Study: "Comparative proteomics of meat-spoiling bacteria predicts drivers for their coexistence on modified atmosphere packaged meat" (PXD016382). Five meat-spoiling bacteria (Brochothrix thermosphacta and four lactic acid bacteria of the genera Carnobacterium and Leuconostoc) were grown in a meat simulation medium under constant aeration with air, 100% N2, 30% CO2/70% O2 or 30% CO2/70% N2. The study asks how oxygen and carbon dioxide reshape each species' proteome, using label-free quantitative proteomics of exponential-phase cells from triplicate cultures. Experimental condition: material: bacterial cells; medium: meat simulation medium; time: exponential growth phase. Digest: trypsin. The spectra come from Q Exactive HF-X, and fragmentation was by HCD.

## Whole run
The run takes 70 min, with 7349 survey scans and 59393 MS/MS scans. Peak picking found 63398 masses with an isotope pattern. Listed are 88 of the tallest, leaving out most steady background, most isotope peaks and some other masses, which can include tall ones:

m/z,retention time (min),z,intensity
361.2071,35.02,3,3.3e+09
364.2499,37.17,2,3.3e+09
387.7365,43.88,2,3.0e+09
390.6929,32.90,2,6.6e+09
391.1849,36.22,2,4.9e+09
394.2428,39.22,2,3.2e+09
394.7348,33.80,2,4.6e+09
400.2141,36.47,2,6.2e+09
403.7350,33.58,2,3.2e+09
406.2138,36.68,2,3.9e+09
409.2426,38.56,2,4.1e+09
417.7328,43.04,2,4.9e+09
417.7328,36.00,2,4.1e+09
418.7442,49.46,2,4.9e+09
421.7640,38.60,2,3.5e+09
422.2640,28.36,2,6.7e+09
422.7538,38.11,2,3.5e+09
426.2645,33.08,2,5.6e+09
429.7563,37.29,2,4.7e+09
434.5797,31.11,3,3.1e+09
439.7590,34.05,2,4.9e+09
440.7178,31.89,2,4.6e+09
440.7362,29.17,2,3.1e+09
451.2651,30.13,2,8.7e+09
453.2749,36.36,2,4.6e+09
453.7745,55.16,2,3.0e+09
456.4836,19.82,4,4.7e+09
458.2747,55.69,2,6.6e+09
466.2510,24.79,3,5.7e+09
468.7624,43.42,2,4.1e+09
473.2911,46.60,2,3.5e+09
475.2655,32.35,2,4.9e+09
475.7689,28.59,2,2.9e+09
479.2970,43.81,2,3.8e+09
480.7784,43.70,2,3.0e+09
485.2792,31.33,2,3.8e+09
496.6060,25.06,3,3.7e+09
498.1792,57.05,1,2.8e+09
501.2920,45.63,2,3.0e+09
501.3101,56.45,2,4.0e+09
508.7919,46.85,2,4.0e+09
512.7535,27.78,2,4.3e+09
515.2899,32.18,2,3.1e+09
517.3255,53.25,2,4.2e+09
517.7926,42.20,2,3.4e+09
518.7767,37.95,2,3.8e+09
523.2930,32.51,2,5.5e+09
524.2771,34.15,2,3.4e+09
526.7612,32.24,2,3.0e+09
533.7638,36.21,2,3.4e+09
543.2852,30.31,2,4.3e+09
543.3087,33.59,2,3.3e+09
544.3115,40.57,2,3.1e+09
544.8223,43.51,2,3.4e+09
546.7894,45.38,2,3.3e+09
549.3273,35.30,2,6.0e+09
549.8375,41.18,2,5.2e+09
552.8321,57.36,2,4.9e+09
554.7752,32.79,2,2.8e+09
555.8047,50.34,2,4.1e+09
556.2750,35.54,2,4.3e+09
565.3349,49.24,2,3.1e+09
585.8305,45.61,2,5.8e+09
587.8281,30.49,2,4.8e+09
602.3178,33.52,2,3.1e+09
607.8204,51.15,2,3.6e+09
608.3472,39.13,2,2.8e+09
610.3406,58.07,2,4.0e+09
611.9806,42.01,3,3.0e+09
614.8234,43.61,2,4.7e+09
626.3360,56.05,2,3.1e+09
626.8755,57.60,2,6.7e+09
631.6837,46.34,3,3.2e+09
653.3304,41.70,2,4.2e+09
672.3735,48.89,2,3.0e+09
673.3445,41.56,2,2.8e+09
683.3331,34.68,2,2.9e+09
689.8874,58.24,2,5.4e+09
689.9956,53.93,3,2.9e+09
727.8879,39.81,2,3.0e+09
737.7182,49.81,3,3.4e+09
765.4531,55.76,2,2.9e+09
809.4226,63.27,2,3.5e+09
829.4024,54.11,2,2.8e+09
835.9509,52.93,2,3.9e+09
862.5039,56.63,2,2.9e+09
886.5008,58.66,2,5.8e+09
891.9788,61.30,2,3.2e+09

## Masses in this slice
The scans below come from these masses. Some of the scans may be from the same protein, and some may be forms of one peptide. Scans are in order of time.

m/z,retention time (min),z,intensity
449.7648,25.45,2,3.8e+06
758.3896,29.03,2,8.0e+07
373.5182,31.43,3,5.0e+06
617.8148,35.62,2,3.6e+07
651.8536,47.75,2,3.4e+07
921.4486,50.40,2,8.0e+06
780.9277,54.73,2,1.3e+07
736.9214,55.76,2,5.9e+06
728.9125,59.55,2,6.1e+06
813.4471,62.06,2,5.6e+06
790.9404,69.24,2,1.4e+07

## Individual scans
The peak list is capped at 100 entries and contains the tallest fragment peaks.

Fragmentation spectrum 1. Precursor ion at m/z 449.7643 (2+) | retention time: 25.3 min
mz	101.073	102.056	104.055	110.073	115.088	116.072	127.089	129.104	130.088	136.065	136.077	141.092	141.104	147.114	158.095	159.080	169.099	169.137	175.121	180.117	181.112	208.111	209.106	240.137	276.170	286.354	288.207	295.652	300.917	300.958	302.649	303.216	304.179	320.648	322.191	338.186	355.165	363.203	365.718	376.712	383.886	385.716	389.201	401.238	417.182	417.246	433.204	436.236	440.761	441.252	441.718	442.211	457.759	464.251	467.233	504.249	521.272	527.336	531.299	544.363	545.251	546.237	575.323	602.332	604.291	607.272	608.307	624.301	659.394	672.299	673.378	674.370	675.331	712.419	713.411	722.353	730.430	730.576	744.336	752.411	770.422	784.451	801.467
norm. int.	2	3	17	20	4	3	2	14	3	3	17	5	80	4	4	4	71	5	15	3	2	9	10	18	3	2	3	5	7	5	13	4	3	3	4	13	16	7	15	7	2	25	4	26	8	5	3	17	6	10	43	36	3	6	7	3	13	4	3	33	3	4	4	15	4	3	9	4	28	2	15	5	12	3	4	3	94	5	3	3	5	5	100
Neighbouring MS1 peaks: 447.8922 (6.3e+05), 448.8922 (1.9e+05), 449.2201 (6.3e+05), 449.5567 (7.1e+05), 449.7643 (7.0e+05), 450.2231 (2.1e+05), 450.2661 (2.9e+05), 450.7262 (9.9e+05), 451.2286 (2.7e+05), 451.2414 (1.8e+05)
Explained peaks:
m/z 147.114: y(1)
m/z 544.363: y(4)
m/z 659.394: y(5)
m/z 240.137: b(2)
m/z 355.165: b(3)
m/z 752.411: b(6)
m/z 376.712: b(6)++
m/z 129.104: y(1)-H2O
m/z 130.088: y(1)-NH3
m/z 527.336: y(4)-NH3
m/z 440.761: p-H2O++
m/z 441.252: p-NH3++
m/z 101.073: imm Q
Ranked matches:
  (-17.03)-QKDQRIK, 70%
From: Glycosyltransferase (BTBSAS_20197, A0A1D2KT39, Brochothrix thermosphacta), if the peptide is right
Likely co-fragmented peptide: HALNMGNSGTSTR [z=3] - y(1) 175.121, b(2) 209.106, y(2) 276.170, b(3) 322.191, y(3) 363.203, b(4) 436.236, y(4) 464.251, y(5) 521.272, y(6) 608.307, b(6) 624.301, y(7) 722.353

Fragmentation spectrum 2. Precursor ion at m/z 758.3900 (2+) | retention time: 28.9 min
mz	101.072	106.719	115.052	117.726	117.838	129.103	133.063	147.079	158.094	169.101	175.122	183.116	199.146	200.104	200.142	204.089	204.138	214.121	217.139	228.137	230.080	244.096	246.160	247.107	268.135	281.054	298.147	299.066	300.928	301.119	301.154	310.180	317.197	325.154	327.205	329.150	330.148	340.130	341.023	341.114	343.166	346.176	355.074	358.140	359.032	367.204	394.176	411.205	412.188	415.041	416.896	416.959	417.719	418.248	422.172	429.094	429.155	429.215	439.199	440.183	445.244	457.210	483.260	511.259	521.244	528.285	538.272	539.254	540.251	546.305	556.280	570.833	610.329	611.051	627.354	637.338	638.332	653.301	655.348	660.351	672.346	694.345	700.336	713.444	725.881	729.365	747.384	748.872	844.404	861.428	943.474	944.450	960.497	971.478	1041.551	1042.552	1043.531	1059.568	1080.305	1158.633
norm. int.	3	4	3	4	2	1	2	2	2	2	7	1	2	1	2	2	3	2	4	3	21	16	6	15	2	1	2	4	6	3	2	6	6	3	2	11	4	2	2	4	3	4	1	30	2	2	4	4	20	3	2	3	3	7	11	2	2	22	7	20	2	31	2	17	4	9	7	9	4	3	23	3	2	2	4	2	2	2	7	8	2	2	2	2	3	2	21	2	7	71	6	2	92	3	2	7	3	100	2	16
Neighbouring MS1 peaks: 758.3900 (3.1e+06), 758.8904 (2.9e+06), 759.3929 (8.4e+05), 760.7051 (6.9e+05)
Explained peaks:
m/z 175.122: y(1)
m/z 246.160: y(2)
m/z 317.197: y(3)
m/z 418.248: y(4)
m/z 546.305: y(5)
m/z 660.351: y(6)
m/z 747.384: y(7)
m/z 861.428: y(8)
m/z 960.497: y(9)
m/z 1059.568: y(10)
m/z 1158.633: y(11)
m/z 115.052: b(2)
m/z 230.080: b(3)
m/z 358.140: b(4)
m/z 457.210: b(5)
m/z 556.280: b(6)
m/z 655.348: b(7)
m/z 158.094: y(1)-NH3
m/z 844.404: y(8)-NH3
m/z 943.474: y(9)-NH3
m/z 1041.551: y(10)-H2O
m/z 340.130: b(4)-H2O
m/z 341.114: b(4)-NH3
m/z 439.199: b(5)-H2O
m/z 440.183: b(5)-NH3
m/z 538.272: b(6)-H2O
m/z 539.254: b(6)-NH3
m/z 637.338: b(7)-H2O
m/z 429.215: a(5)
m/z 528.285: a(6)
m/z 627.354: a(7)
m/z 199.146: int. VV
m/z 200.142: int. QV-CO
m/z 214.121: int. VN
m/z 228.137: int. QV
m/z 244.096: int. DQ
m/z 301.119: int. GDQ
m/z 301.154: int. VNS
m/z 327.205: int. QVV
m/z 343.166: int. DQV
m/z 101.072: imm Q
Ranked matches:
  GGDQVVVNSNQTAAR, 99%
From: Cyclic-di-AMP phosphodiesterase (KIJ12_00245, A0A9Q3SWW5)

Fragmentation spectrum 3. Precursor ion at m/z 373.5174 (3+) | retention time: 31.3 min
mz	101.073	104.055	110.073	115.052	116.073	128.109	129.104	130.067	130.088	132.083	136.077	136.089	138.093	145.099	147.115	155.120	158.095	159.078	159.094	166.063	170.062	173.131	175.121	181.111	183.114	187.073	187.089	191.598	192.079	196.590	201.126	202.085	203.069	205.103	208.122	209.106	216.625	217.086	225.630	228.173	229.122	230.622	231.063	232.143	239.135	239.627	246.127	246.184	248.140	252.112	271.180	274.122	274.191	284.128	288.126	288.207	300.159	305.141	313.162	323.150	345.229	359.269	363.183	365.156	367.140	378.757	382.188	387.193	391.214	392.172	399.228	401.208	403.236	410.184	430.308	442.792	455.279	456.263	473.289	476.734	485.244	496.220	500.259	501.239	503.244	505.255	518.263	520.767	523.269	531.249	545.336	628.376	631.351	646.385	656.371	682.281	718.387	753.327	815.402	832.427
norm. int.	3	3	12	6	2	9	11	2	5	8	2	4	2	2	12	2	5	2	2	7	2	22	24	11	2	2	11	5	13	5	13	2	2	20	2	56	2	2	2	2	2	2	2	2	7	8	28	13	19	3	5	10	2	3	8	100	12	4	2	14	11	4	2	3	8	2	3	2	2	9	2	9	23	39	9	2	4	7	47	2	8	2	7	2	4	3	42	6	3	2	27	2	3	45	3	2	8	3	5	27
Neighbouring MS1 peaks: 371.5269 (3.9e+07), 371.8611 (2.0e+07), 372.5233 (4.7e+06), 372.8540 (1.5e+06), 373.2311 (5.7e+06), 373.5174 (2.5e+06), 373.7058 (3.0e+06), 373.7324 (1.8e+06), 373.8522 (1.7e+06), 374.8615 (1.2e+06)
Explained peaks:
m/z 175.121: y(1)
m/z 288.207: y(2)
m/z 403.236: y(3)
m/z 518.263: y(4)
m/z 631.351: y(5)
m/z 229.122: b(2)
m/z 158.095: y(1)-NH3
m/z 271.180: y(2)-NH3
m/z 501.239: y(4)-NH3
m/z 815.402: y(7)-H2O
m/z 201.126: a(2)
Ranked matches:
  EVGSDLDDIR, 90%
From: YtxH domain-containing protein (RAK27_06805, A0AAW9K207, Carnobacterium maltaromaticum)

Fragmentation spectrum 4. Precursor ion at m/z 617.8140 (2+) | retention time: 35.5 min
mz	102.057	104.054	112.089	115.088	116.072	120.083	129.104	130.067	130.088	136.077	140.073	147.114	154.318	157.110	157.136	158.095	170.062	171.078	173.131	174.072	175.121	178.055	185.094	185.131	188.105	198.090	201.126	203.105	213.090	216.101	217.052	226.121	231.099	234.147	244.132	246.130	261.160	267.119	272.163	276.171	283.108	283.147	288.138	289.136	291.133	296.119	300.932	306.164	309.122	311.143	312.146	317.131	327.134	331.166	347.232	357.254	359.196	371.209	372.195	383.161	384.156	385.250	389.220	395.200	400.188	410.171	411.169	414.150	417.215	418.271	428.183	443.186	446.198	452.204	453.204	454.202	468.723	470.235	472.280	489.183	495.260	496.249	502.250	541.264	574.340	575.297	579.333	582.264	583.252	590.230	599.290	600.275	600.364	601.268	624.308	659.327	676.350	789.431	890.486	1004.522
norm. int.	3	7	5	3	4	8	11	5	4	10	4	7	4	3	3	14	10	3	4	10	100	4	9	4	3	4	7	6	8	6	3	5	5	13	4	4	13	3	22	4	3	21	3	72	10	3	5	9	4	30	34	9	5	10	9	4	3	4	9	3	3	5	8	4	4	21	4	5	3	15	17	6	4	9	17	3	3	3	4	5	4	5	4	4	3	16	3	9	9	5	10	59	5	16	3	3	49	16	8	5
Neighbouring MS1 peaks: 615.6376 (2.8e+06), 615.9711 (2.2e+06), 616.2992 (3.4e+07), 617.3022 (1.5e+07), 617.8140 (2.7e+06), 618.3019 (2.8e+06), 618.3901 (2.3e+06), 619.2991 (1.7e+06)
Explained peaks:
m/z 147.114: y(1)
m/z 261.160: y(2)
m/z 389.220: y(3)
m/z 575.297: y(4)
m/z 676.350: y(5)
m/z 789.431: y(6)
m/z 890.486: y(7)
m/z 1004.522: y(8)
m/z 231.099: b(2)
m/z 446.198: b(4)
m/z 129.104: y(1)-H2O
m/z 130.088: y(1)-NH3
m/z 244.132: y(2)-NH3
m/z 371.209: y(3)-H2O
m/z 372.195: y(3)-NH3
m/z 659.327: y(5)-NH3
m/z 213.090: b(2)-H2O
m/z 327.134: b(3)-H2O
m/z 428.183: b(4)-H2O
m/z 541.264: b(5)-H2O
m/z 102.057: a(1)
m/z 203.105: a(2)
Ranked matches:
  ETNTITWQNK, 99%
From: Cyclic-di-AMP phosphodiesterase (KIJ12_00245, A0A9Q3SWW5)

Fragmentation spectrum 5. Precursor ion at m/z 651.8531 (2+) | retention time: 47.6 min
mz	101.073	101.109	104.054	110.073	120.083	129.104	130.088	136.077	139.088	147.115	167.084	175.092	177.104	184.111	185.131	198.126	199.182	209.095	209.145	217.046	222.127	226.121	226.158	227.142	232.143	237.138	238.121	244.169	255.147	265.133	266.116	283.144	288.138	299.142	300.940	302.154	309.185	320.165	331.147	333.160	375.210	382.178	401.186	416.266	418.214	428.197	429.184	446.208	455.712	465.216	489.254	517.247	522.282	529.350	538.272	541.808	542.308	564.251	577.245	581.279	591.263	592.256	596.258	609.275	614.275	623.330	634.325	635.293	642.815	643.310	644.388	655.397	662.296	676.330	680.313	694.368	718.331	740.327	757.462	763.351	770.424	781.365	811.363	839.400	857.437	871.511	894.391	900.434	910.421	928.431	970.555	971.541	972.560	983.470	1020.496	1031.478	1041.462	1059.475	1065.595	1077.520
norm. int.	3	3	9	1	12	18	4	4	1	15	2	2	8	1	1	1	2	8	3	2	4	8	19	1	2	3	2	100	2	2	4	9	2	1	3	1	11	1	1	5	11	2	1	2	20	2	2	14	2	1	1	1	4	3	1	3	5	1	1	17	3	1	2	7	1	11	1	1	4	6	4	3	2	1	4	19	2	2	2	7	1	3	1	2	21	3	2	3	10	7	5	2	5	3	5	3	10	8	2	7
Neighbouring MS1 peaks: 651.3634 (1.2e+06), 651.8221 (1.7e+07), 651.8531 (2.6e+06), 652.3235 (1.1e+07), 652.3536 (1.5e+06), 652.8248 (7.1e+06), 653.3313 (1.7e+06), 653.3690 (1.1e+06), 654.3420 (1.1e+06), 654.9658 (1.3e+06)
Explained peaks:
m/z 232.143: y(2)
m/z 416.266: y(4)
m/z 529.350: y(5)
m/z 644.388: y(6)
m/z 757.462: y(7)
m/z 871.511: y(8)
m/z 972.560: y(9)
m/z 331.147: b(3)
m/z 541.808: y(10)-H2O++
m/z 175.092: a(2)
m/z 101.073: imm Q
m/z 104.054: imm M
Ranked matches:
  MAQTNLDLALGR, 90%
From: Cyclic-di-AMP phosphodiesterase (KIJ12_00245, A0A9Q3SWW5)

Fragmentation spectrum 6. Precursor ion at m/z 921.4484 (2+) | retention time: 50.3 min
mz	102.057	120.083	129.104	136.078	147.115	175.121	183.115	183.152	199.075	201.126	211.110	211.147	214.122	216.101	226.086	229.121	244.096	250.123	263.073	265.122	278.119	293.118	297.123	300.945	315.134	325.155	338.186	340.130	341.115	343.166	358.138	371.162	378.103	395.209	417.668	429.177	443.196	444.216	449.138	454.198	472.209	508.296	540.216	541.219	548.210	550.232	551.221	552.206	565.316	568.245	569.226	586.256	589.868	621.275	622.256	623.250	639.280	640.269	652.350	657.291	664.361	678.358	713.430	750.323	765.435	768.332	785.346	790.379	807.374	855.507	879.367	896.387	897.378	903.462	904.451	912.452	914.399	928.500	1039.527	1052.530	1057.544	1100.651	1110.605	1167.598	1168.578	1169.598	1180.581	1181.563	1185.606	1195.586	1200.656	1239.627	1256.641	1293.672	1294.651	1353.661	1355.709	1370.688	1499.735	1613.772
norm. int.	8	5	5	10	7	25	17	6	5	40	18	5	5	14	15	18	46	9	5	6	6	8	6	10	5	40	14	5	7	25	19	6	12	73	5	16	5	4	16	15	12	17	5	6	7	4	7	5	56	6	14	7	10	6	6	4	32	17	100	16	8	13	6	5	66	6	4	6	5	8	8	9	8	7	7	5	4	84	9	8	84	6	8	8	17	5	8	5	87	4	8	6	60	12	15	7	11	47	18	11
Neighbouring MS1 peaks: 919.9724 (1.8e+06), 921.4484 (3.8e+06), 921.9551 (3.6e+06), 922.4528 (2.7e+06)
Explained peaks:
m/z 175.121: y(1)
m/z 338.186: y(2)
m/z 395.209: y(3)
m/z 508.296: y(4)
m/z 565.316: y(5)
m/z 652.350: y(6)
m/z 765.435: y(7)
m/z 928.500: y(8)
m/z 1057.544: y(9)
m/z 1185.606: y(10)
m/z 1256.641: y(11)
m/z 1370.688: y(12)
m/z 1499.735: y(13)
m/z 1613.772: y(14)
m/z 229.121: b(2)
m/z 343.166: b(3)
m/z 472.209: b(4)
m/z 586.256: b(5)
m/z 657.291: b(6)
m/z 785.346: b(7)
m/z 914.399: b(8)
m/z 1039.527: y(9)-H2O
m/z 1167.598: y(10)-H2O
m/z 1168.578: y(10)-NH3
m/z 1239.627: y(11)-NH3
m/z 1353.661: y(12)-NH3
m/z 211.110: b(2)-H2O
m/z 325.155: b(3)-H2O
m/z 454.198: b(4)-H2O
m/z 568.245: b(5)-H2O
m/z 569.226: b(5)-NH3
m/z 639.280: b(6)-H2O
m/z 640.269: b(6)-NH3
m/z 768.332: b(7)-NH3
m/z 896.387: b(8)-H2O
m/z 897.378: b(8)-NH3
m/z 102.057: a(1)
m/z 201.126: a(2)
m/z 444.216: a(4)
m/z 912.452: p-H2O++
m/z 214.122: int. VN
m/z 216.101: int. NE-CO
m/z 226.086: int. NE-H2O
m/z 244.096: int. NE
m/z 265.122: int. EY-CO
m/z 293.118: int. EY
m/z 297.123: int. ENA-H2O
m/z 315.134: int. ENA
m/z 340.130: int. NEN-H2O
m/z 358.138: int. NEN
m/z 429.177: int. NENA
m/z 443.196: int. ENAQ
m/z 136.078: imm Y
Ranked matches:
  EVNENAQEYLSGLGYR, 99%
From: Cyclic-di-AMP phosphodiesterase (KIJ12_00245, A0A9Q3SWW5)

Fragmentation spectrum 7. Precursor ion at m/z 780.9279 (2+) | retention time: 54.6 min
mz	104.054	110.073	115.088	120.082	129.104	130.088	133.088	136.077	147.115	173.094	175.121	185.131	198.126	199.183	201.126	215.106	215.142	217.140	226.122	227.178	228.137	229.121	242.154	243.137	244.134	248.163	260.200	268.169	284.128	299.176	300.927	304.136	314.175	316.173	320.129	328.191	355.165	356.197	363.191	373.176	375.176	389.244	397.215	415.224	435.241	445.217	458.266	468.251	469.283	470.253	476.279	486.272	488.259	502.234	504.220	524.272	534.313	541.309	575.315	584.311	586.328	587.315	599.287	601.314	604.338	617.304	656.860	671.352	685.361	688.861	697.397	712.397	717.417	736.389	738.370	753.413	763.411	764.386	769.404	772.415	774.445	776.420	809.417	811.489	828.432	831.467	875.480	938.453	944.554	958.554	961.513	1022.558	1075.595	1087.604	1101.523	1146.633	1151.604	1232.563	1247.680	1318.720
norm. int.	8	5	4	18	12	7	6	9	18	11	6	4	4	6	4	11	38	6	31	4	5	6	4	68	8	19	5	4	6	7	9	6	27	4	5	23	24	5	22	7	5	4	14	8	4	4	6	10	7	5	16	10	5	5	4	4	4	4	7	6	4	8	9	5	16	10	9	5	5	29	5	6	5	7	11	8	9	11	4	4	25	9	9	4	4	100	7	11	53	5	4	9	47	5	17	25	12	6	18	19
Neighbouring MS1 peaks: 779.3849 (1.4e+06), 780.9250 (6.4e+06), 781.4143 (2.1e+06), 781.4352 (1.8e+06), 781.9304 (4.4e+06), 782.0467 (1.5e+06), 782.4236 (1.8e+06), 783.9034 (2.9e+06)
Explained peaks:
m/z 147.115: y(1)
m/z 248.163: y(2)
m/z 363.191: y(3)
m/z 476.279: y(4)
m/z 604.338: y(5)
m/z 717.417: y(6)
m/z 774.445: y(7)
m/z 831.467: y(8)
m/z 944.554: y(9)
m/z 1075.595: y(10)
m/z 1146.633: y(11)
m/z 1247.680: y(12)
m/z 1318.720: y(13)
m/z 243.137: b(2)
m/z 314.175: b(3)
m/z 415.224: b(4)
m/z 617.304: b(6)
m/z 129.104: y(1)-H2O
m/z 130.088: y(1)-NH3
m/z 458.266: y(4)-H2O
m/z 586.328: y(5)-H2O
m/z 587.315: y(5)-NH3
m/z 397.215: b(4)-H2O
m/z 468.251: b(5)-H2O
m/z 769.404: b(8)-H2O
m/z 215.142: a(2)
m/z 772.415: p-NH3++
m/z 173.094: int. AT
m/z 201.126: int. ID-CO
m/z 226.122: int. ATA-H2O
m/z 228.137: int. LGG
m/z 229.121: int. ID
m/z 242.154: int. IQ
m/z 244.134: int. ATA
m/z 299.176: int. GIQ
m/z 304.136: int. TAM
m/z 316.173: int. AML
m/z 356.197: int. GGIQ
m/z 373.176: int. EATA
m/z 375.176: int. ATAM
m/z 104.054: imm M
Ranked matches:
  LEATAMLGGIQIDTK, 99%
From: Cyclic-di-AMP phosphodiesterase (KIJ12_00245, A0A9Q3SWW5)
Likely co-fragmented peptide: VDLMYEAYGELEK [z=2] - b(2) 215.106, b(3) 328.191, y(3) 389.244, y(7) 809.417, y(8) 938.453, y(9) 1101.523, y(10) 1232.563

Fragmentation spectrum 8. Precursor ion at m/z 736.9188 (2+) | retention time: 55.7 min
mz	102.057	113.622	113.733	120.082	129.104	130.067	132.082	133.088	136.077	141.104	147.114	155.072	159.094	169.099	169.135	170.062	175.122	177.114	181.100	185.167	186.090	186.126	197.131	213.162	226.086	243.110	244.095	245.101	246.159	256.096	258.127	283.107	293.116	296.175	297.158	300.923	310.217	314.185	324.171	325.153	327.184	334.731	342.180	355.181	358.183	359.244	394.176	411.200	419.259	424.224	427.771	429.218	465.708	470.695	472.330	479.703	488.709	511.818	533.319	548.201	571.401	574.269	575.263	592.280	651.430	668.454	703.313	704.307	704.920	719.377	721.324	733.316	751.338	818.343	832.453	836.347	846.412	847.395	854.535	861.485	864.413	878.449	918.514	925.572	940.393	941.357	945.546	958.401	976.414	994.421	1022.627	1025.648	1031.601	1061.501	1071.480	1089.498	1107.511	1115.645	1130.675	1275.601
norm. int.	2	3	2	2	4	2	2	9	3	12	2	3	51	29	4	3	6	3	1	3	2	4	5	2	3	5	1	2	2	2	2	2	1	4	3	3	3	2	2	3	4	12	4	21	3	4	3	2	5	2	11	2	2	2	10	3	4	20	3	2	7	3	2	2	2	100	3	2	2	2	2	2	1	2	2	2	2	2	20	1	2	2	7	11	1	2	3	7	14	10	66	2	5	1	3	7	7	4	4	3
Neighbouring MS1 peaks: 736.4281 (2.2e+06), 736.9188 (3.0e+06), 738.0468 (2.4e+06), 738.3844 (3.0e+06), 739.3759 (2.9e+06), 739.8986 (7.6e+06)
Explained peaks:
m/z 147.114: y(1)
m/z 832.453: y(7)
m/z 1115.645: y(10)
m/z 358.183: b(3)
m/z 129.104: y(1)-H2O
Ranked matches:
  M(+15.99)PIGIILLNDTEK, 75%
From: Cyclic-di-AMP phosphodiesterase (KIJ12_00245, A0A9Q3SWW5), if the peptide is right

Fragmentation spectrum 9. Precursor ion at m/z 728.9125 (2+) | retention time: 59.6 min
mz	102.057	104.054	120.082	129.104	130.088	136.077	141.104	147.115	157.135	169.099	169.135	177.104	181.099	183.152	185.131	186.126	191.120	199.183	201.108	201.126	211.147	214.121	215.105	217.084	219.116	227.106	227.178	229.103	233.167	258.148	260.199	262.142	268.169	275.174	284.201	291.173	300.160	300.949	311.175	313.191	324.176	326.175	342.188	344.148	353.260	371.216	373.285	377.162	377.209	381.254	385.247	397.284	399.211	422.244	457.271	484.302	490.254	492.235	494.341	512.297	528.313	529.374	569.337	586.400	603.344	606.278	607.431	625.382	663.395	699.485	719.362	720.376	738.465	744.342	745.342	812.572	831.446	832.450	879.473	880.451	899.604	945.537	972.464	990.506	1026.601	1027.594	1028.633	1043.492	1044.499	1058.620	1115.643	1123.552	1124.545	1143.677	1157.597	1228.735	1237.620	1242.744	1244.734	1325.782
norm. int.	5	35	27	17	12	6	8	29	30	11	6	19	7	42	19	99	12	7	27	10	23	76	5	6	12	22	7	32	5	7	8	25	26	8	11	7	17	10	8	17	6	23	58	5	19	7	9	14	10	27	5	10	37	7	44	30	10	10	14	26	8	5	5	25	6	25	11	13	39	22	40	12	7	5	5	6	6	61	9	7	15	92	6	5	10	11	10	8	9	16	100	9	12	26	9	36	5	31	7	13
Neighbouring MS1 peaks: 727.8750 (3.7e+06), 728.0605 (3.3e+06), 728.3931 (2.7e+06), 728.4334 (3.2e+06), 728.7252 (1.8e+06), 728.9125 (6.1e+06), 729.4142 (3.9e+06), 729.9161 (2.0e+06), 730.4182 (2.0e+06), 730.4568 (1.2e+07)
Explained peaks:
m/z 147.115: y(1)
m/z 377.209: y(3)
m/z 492.235: y(4)
m/z 606.278: y(5)
m/z 719.362: y(6)
m/z 832.450: y(7)
m/z 945.537: y(8)
m/z 1058.620: y(9)
m/z 1115.643: y(10)
m/z 1228.735: y(11)
m/z 1325.782: y(12)
m/z 663.395: y(12)++
m/z 229.103: b(2)
m/z 342.188: b(3)
m/z 399.211: b(4)
m/z 512.297: b(5)
m/z 625.382: b(6)
m/z 738.465: b(7)
m/z 129.104: y(1)-H2O
m/z 130.088: y(1)-NH3
m/z 258.148: y(2)-H2O
m/z 324.176: b(3)-H2O
m/z 201.108: a(2)
m/z 371.216: a(4)
m/z 484.302: a(5)
m/z 268.169: int. PIG
m/z 284.201: int. IGI
m/z 381.254: int. PIGI
m/z 397.284: int. IGII
m/z 494.341: int. PIGII
m/z 102.057: imm E
m/z 104.054: imm M
Ranked matches:
  MPIGIILLNDTEK, 90%
From: Cyclic-di-AMP phosphodiesterase (KIJ12_00245, A0A9Q3SWW5)
Likely co-fragmented peptide: NVVDESILGGVILK [z=2] - b(2) 214.121, y(2) 260.199, b(3) 313.191, y(3) 373.285, y(5) 529.374, y(6) 586.400, y(7) 699.485, y(8) 812.572, y(9) 899.604, y(11) 1143.677, y(12) 1242.744

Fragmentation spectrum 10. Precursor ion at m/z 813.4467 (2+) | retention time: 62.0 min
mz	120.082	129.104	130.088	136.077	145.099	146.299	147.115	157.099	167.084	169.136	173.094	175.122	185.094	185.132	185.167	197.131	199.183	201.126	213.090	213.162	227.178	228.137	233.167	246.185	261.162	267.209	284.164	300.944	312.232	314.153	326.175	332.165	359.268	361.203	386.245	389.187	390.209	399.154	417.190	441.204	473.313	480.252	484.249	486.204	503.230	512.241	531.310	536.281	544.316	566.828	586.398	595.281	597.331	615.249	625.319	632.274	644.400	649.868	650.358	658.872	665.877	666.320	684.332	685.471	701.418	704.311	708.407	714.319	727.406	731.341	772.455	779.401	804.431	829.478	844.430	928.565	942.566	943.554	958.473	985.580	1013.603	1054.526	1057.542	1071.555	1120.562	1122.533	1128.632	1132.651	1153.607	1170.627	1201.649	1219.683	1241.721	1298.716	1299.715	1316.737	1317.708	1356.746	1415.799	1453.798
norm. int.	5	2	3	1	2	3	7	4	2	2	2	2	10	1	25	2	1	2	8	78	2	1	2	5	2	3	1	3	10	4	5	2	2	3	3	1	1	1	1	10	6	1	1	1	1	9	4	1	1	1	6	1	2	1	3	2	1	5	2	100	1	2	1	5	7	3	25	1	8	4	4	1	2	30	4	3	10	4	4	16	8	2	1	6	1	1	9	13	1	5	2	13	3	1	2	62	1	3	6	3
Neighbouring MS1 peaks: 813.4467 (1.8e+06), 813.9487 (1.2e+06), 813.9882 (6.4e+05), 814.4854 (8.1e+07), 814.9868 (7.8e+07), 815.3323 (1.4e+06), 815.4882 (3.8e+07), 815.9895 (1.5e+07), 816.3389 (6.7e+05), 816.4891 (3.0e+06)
Explained peaks:
m/z 175.122: y(1)
m/z 361.203: y(2)
m/z 531.310: y(4)
m/z 644.400: y(5)
m/z 701.418: y(6)
m/z 772.455: y(7)
m/z 829.478: y(8)
m/z 942.566: y(9)
m/z 1013.603: y(10)
m/z 1128.632: y(11)
m/z 1241.721: y(12)
m/z 1356.746: y(13)
m/z 1453.798: y(14)
m/z 727.406: y(14)++
m/z 173.094: b(2)
m/z 684.332: b(7)
m/z 480.252: b(5)-H2O
m/z 595.281: b(6)-H2O
m/z 666.320: b(7)-H2O
m/z 779.401: b(8)-H2O
m/z 145.099: a(2)
m/z 804.431: p-H2O++
Ranked matches:
  ATPDLDAIGAGLGIWR, 99%
From: Cyclic-di-AMP phosphodiesterase (KIJ12_00245, A0A9Q3SWW5)

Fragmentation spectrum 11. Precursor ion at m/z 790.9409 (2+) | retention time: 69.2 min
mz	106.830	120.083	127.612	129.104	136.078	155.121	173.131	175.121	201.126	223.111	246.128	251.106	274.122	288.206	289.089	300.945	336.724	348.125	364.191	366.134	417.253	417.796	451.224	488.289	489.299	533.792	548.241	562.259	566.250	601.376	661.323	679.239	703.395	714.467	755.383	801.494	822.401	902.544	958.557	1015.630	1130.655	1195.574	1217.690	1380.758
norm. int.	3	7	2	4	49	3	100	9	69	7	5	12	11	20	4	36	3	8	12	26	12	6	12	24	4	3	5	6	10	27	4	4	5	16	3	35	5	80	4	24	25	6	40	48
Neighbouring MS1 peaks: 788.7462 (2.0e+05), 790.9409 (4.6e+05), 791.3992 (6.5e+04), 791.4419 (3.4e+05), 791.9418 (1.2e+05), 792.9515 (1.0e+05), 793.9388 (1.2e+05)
Explained peaks:
m/z 175.121: y(1)
m/z 288.206: y(2)
m/z 417.253: y(3)
m/z 488.289: y(4)
m/z 601.376: y(5)
m/z 714.467: y(6)
m/z 801.494: y(7)
m/z 902.544: y(8)
m/z 1015.630: y(9)
m/z 1130.655: y(10)
m/z 1217.690: y(11)
m/z 1380.758: y(12)
m/z 201.126: b(2)
m/z 364.191: b(3)
m/z 451.224: b(4)
m/z 566.250: b(5)
m/z 548.241: b(5)-H2O
m/z 661.323: b(6)-H2O
m/z 173.131: a(2)
m/z 223.111: int. YS-CO
m/z 251.106: int. YS
m/z 348.125: int. YSD-H2O
m/z 366.134: int. YSD
m/z 136.078: imm Y
Ranked matches:
  TVYSDITSLLAEIR, 99%
From: Cyclic-di-AMP phosphodiesterase (KIJ12_00245, A0A9Q3SWW5)

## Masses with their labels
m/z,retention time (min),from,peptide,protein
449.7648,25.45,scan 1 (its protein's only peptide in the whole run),(-17.03)-QKDQRIK (uncertain),"Glycosyltransferase (A0A1D2KT39), if the peptide is right (rests on one peptide)"
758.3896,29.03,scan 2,GGDQVVVNSNQTAAR,Cyclic-di-AMP phosphodiesterase (A0A9Q3SWW5)
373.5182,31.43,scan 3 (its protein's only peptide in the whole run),EVGSDLDDIR,YtxH domain-containing protein (A0AAW9K207) (rests on one peptide)
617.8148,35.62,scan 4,ETNTITWQNK,Cyclic-di-AMP phosphodiesterase (A0A9Q3SWW5)
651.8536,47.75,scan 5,MAQTNLDLALGR,Cyclic-di-AMP phosphodiesterase (A0A9Q3SWW5)
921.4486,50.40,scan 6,EVNENAQEYLSGLGYR,Cyclic-di-AMP phosphodiesterase (A0A9Q3SWW5)
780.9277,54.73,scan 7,LEATAMLGGIQIDTK,Cyclic-di-AMP phosphodiesterase (A0A9Q3SWW5)
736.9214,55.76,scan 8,M(+15.99)PIGIILLNDTEK (uncertain),"Cyclic-di-AMP phosphodiesterase (A0A9Q3SWW5), if the peptide is right"
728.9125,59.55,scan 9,MPIGIILLNDTEK,Cyclic-di-AMP phosphodiesterase (A0A9Q3SWW5)
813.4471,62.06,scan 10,ATPDLDAIGAGLGIWR,Cyclic-di-AMP phosphodiesterase (A0A9Q3SWW5)
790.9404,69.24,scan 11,TVYSDITSLLAEIR,Cyclic-di-AMP phosphodiesterase (A0A9Q3SWW5)

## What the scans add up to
- Scans 2, 4, 5, 6, 7, 9, 10 and 11: 8 peptides of Cyclic-di-AMP phosphodiesterase (KIJ12_00245, A0A9Q3SWW5). These scans cover residues 65-80, 92-104, 145-154, 292-318, 358-373, 390-403 and 510-524 of its 676 residues. Scan 8 may belong here too.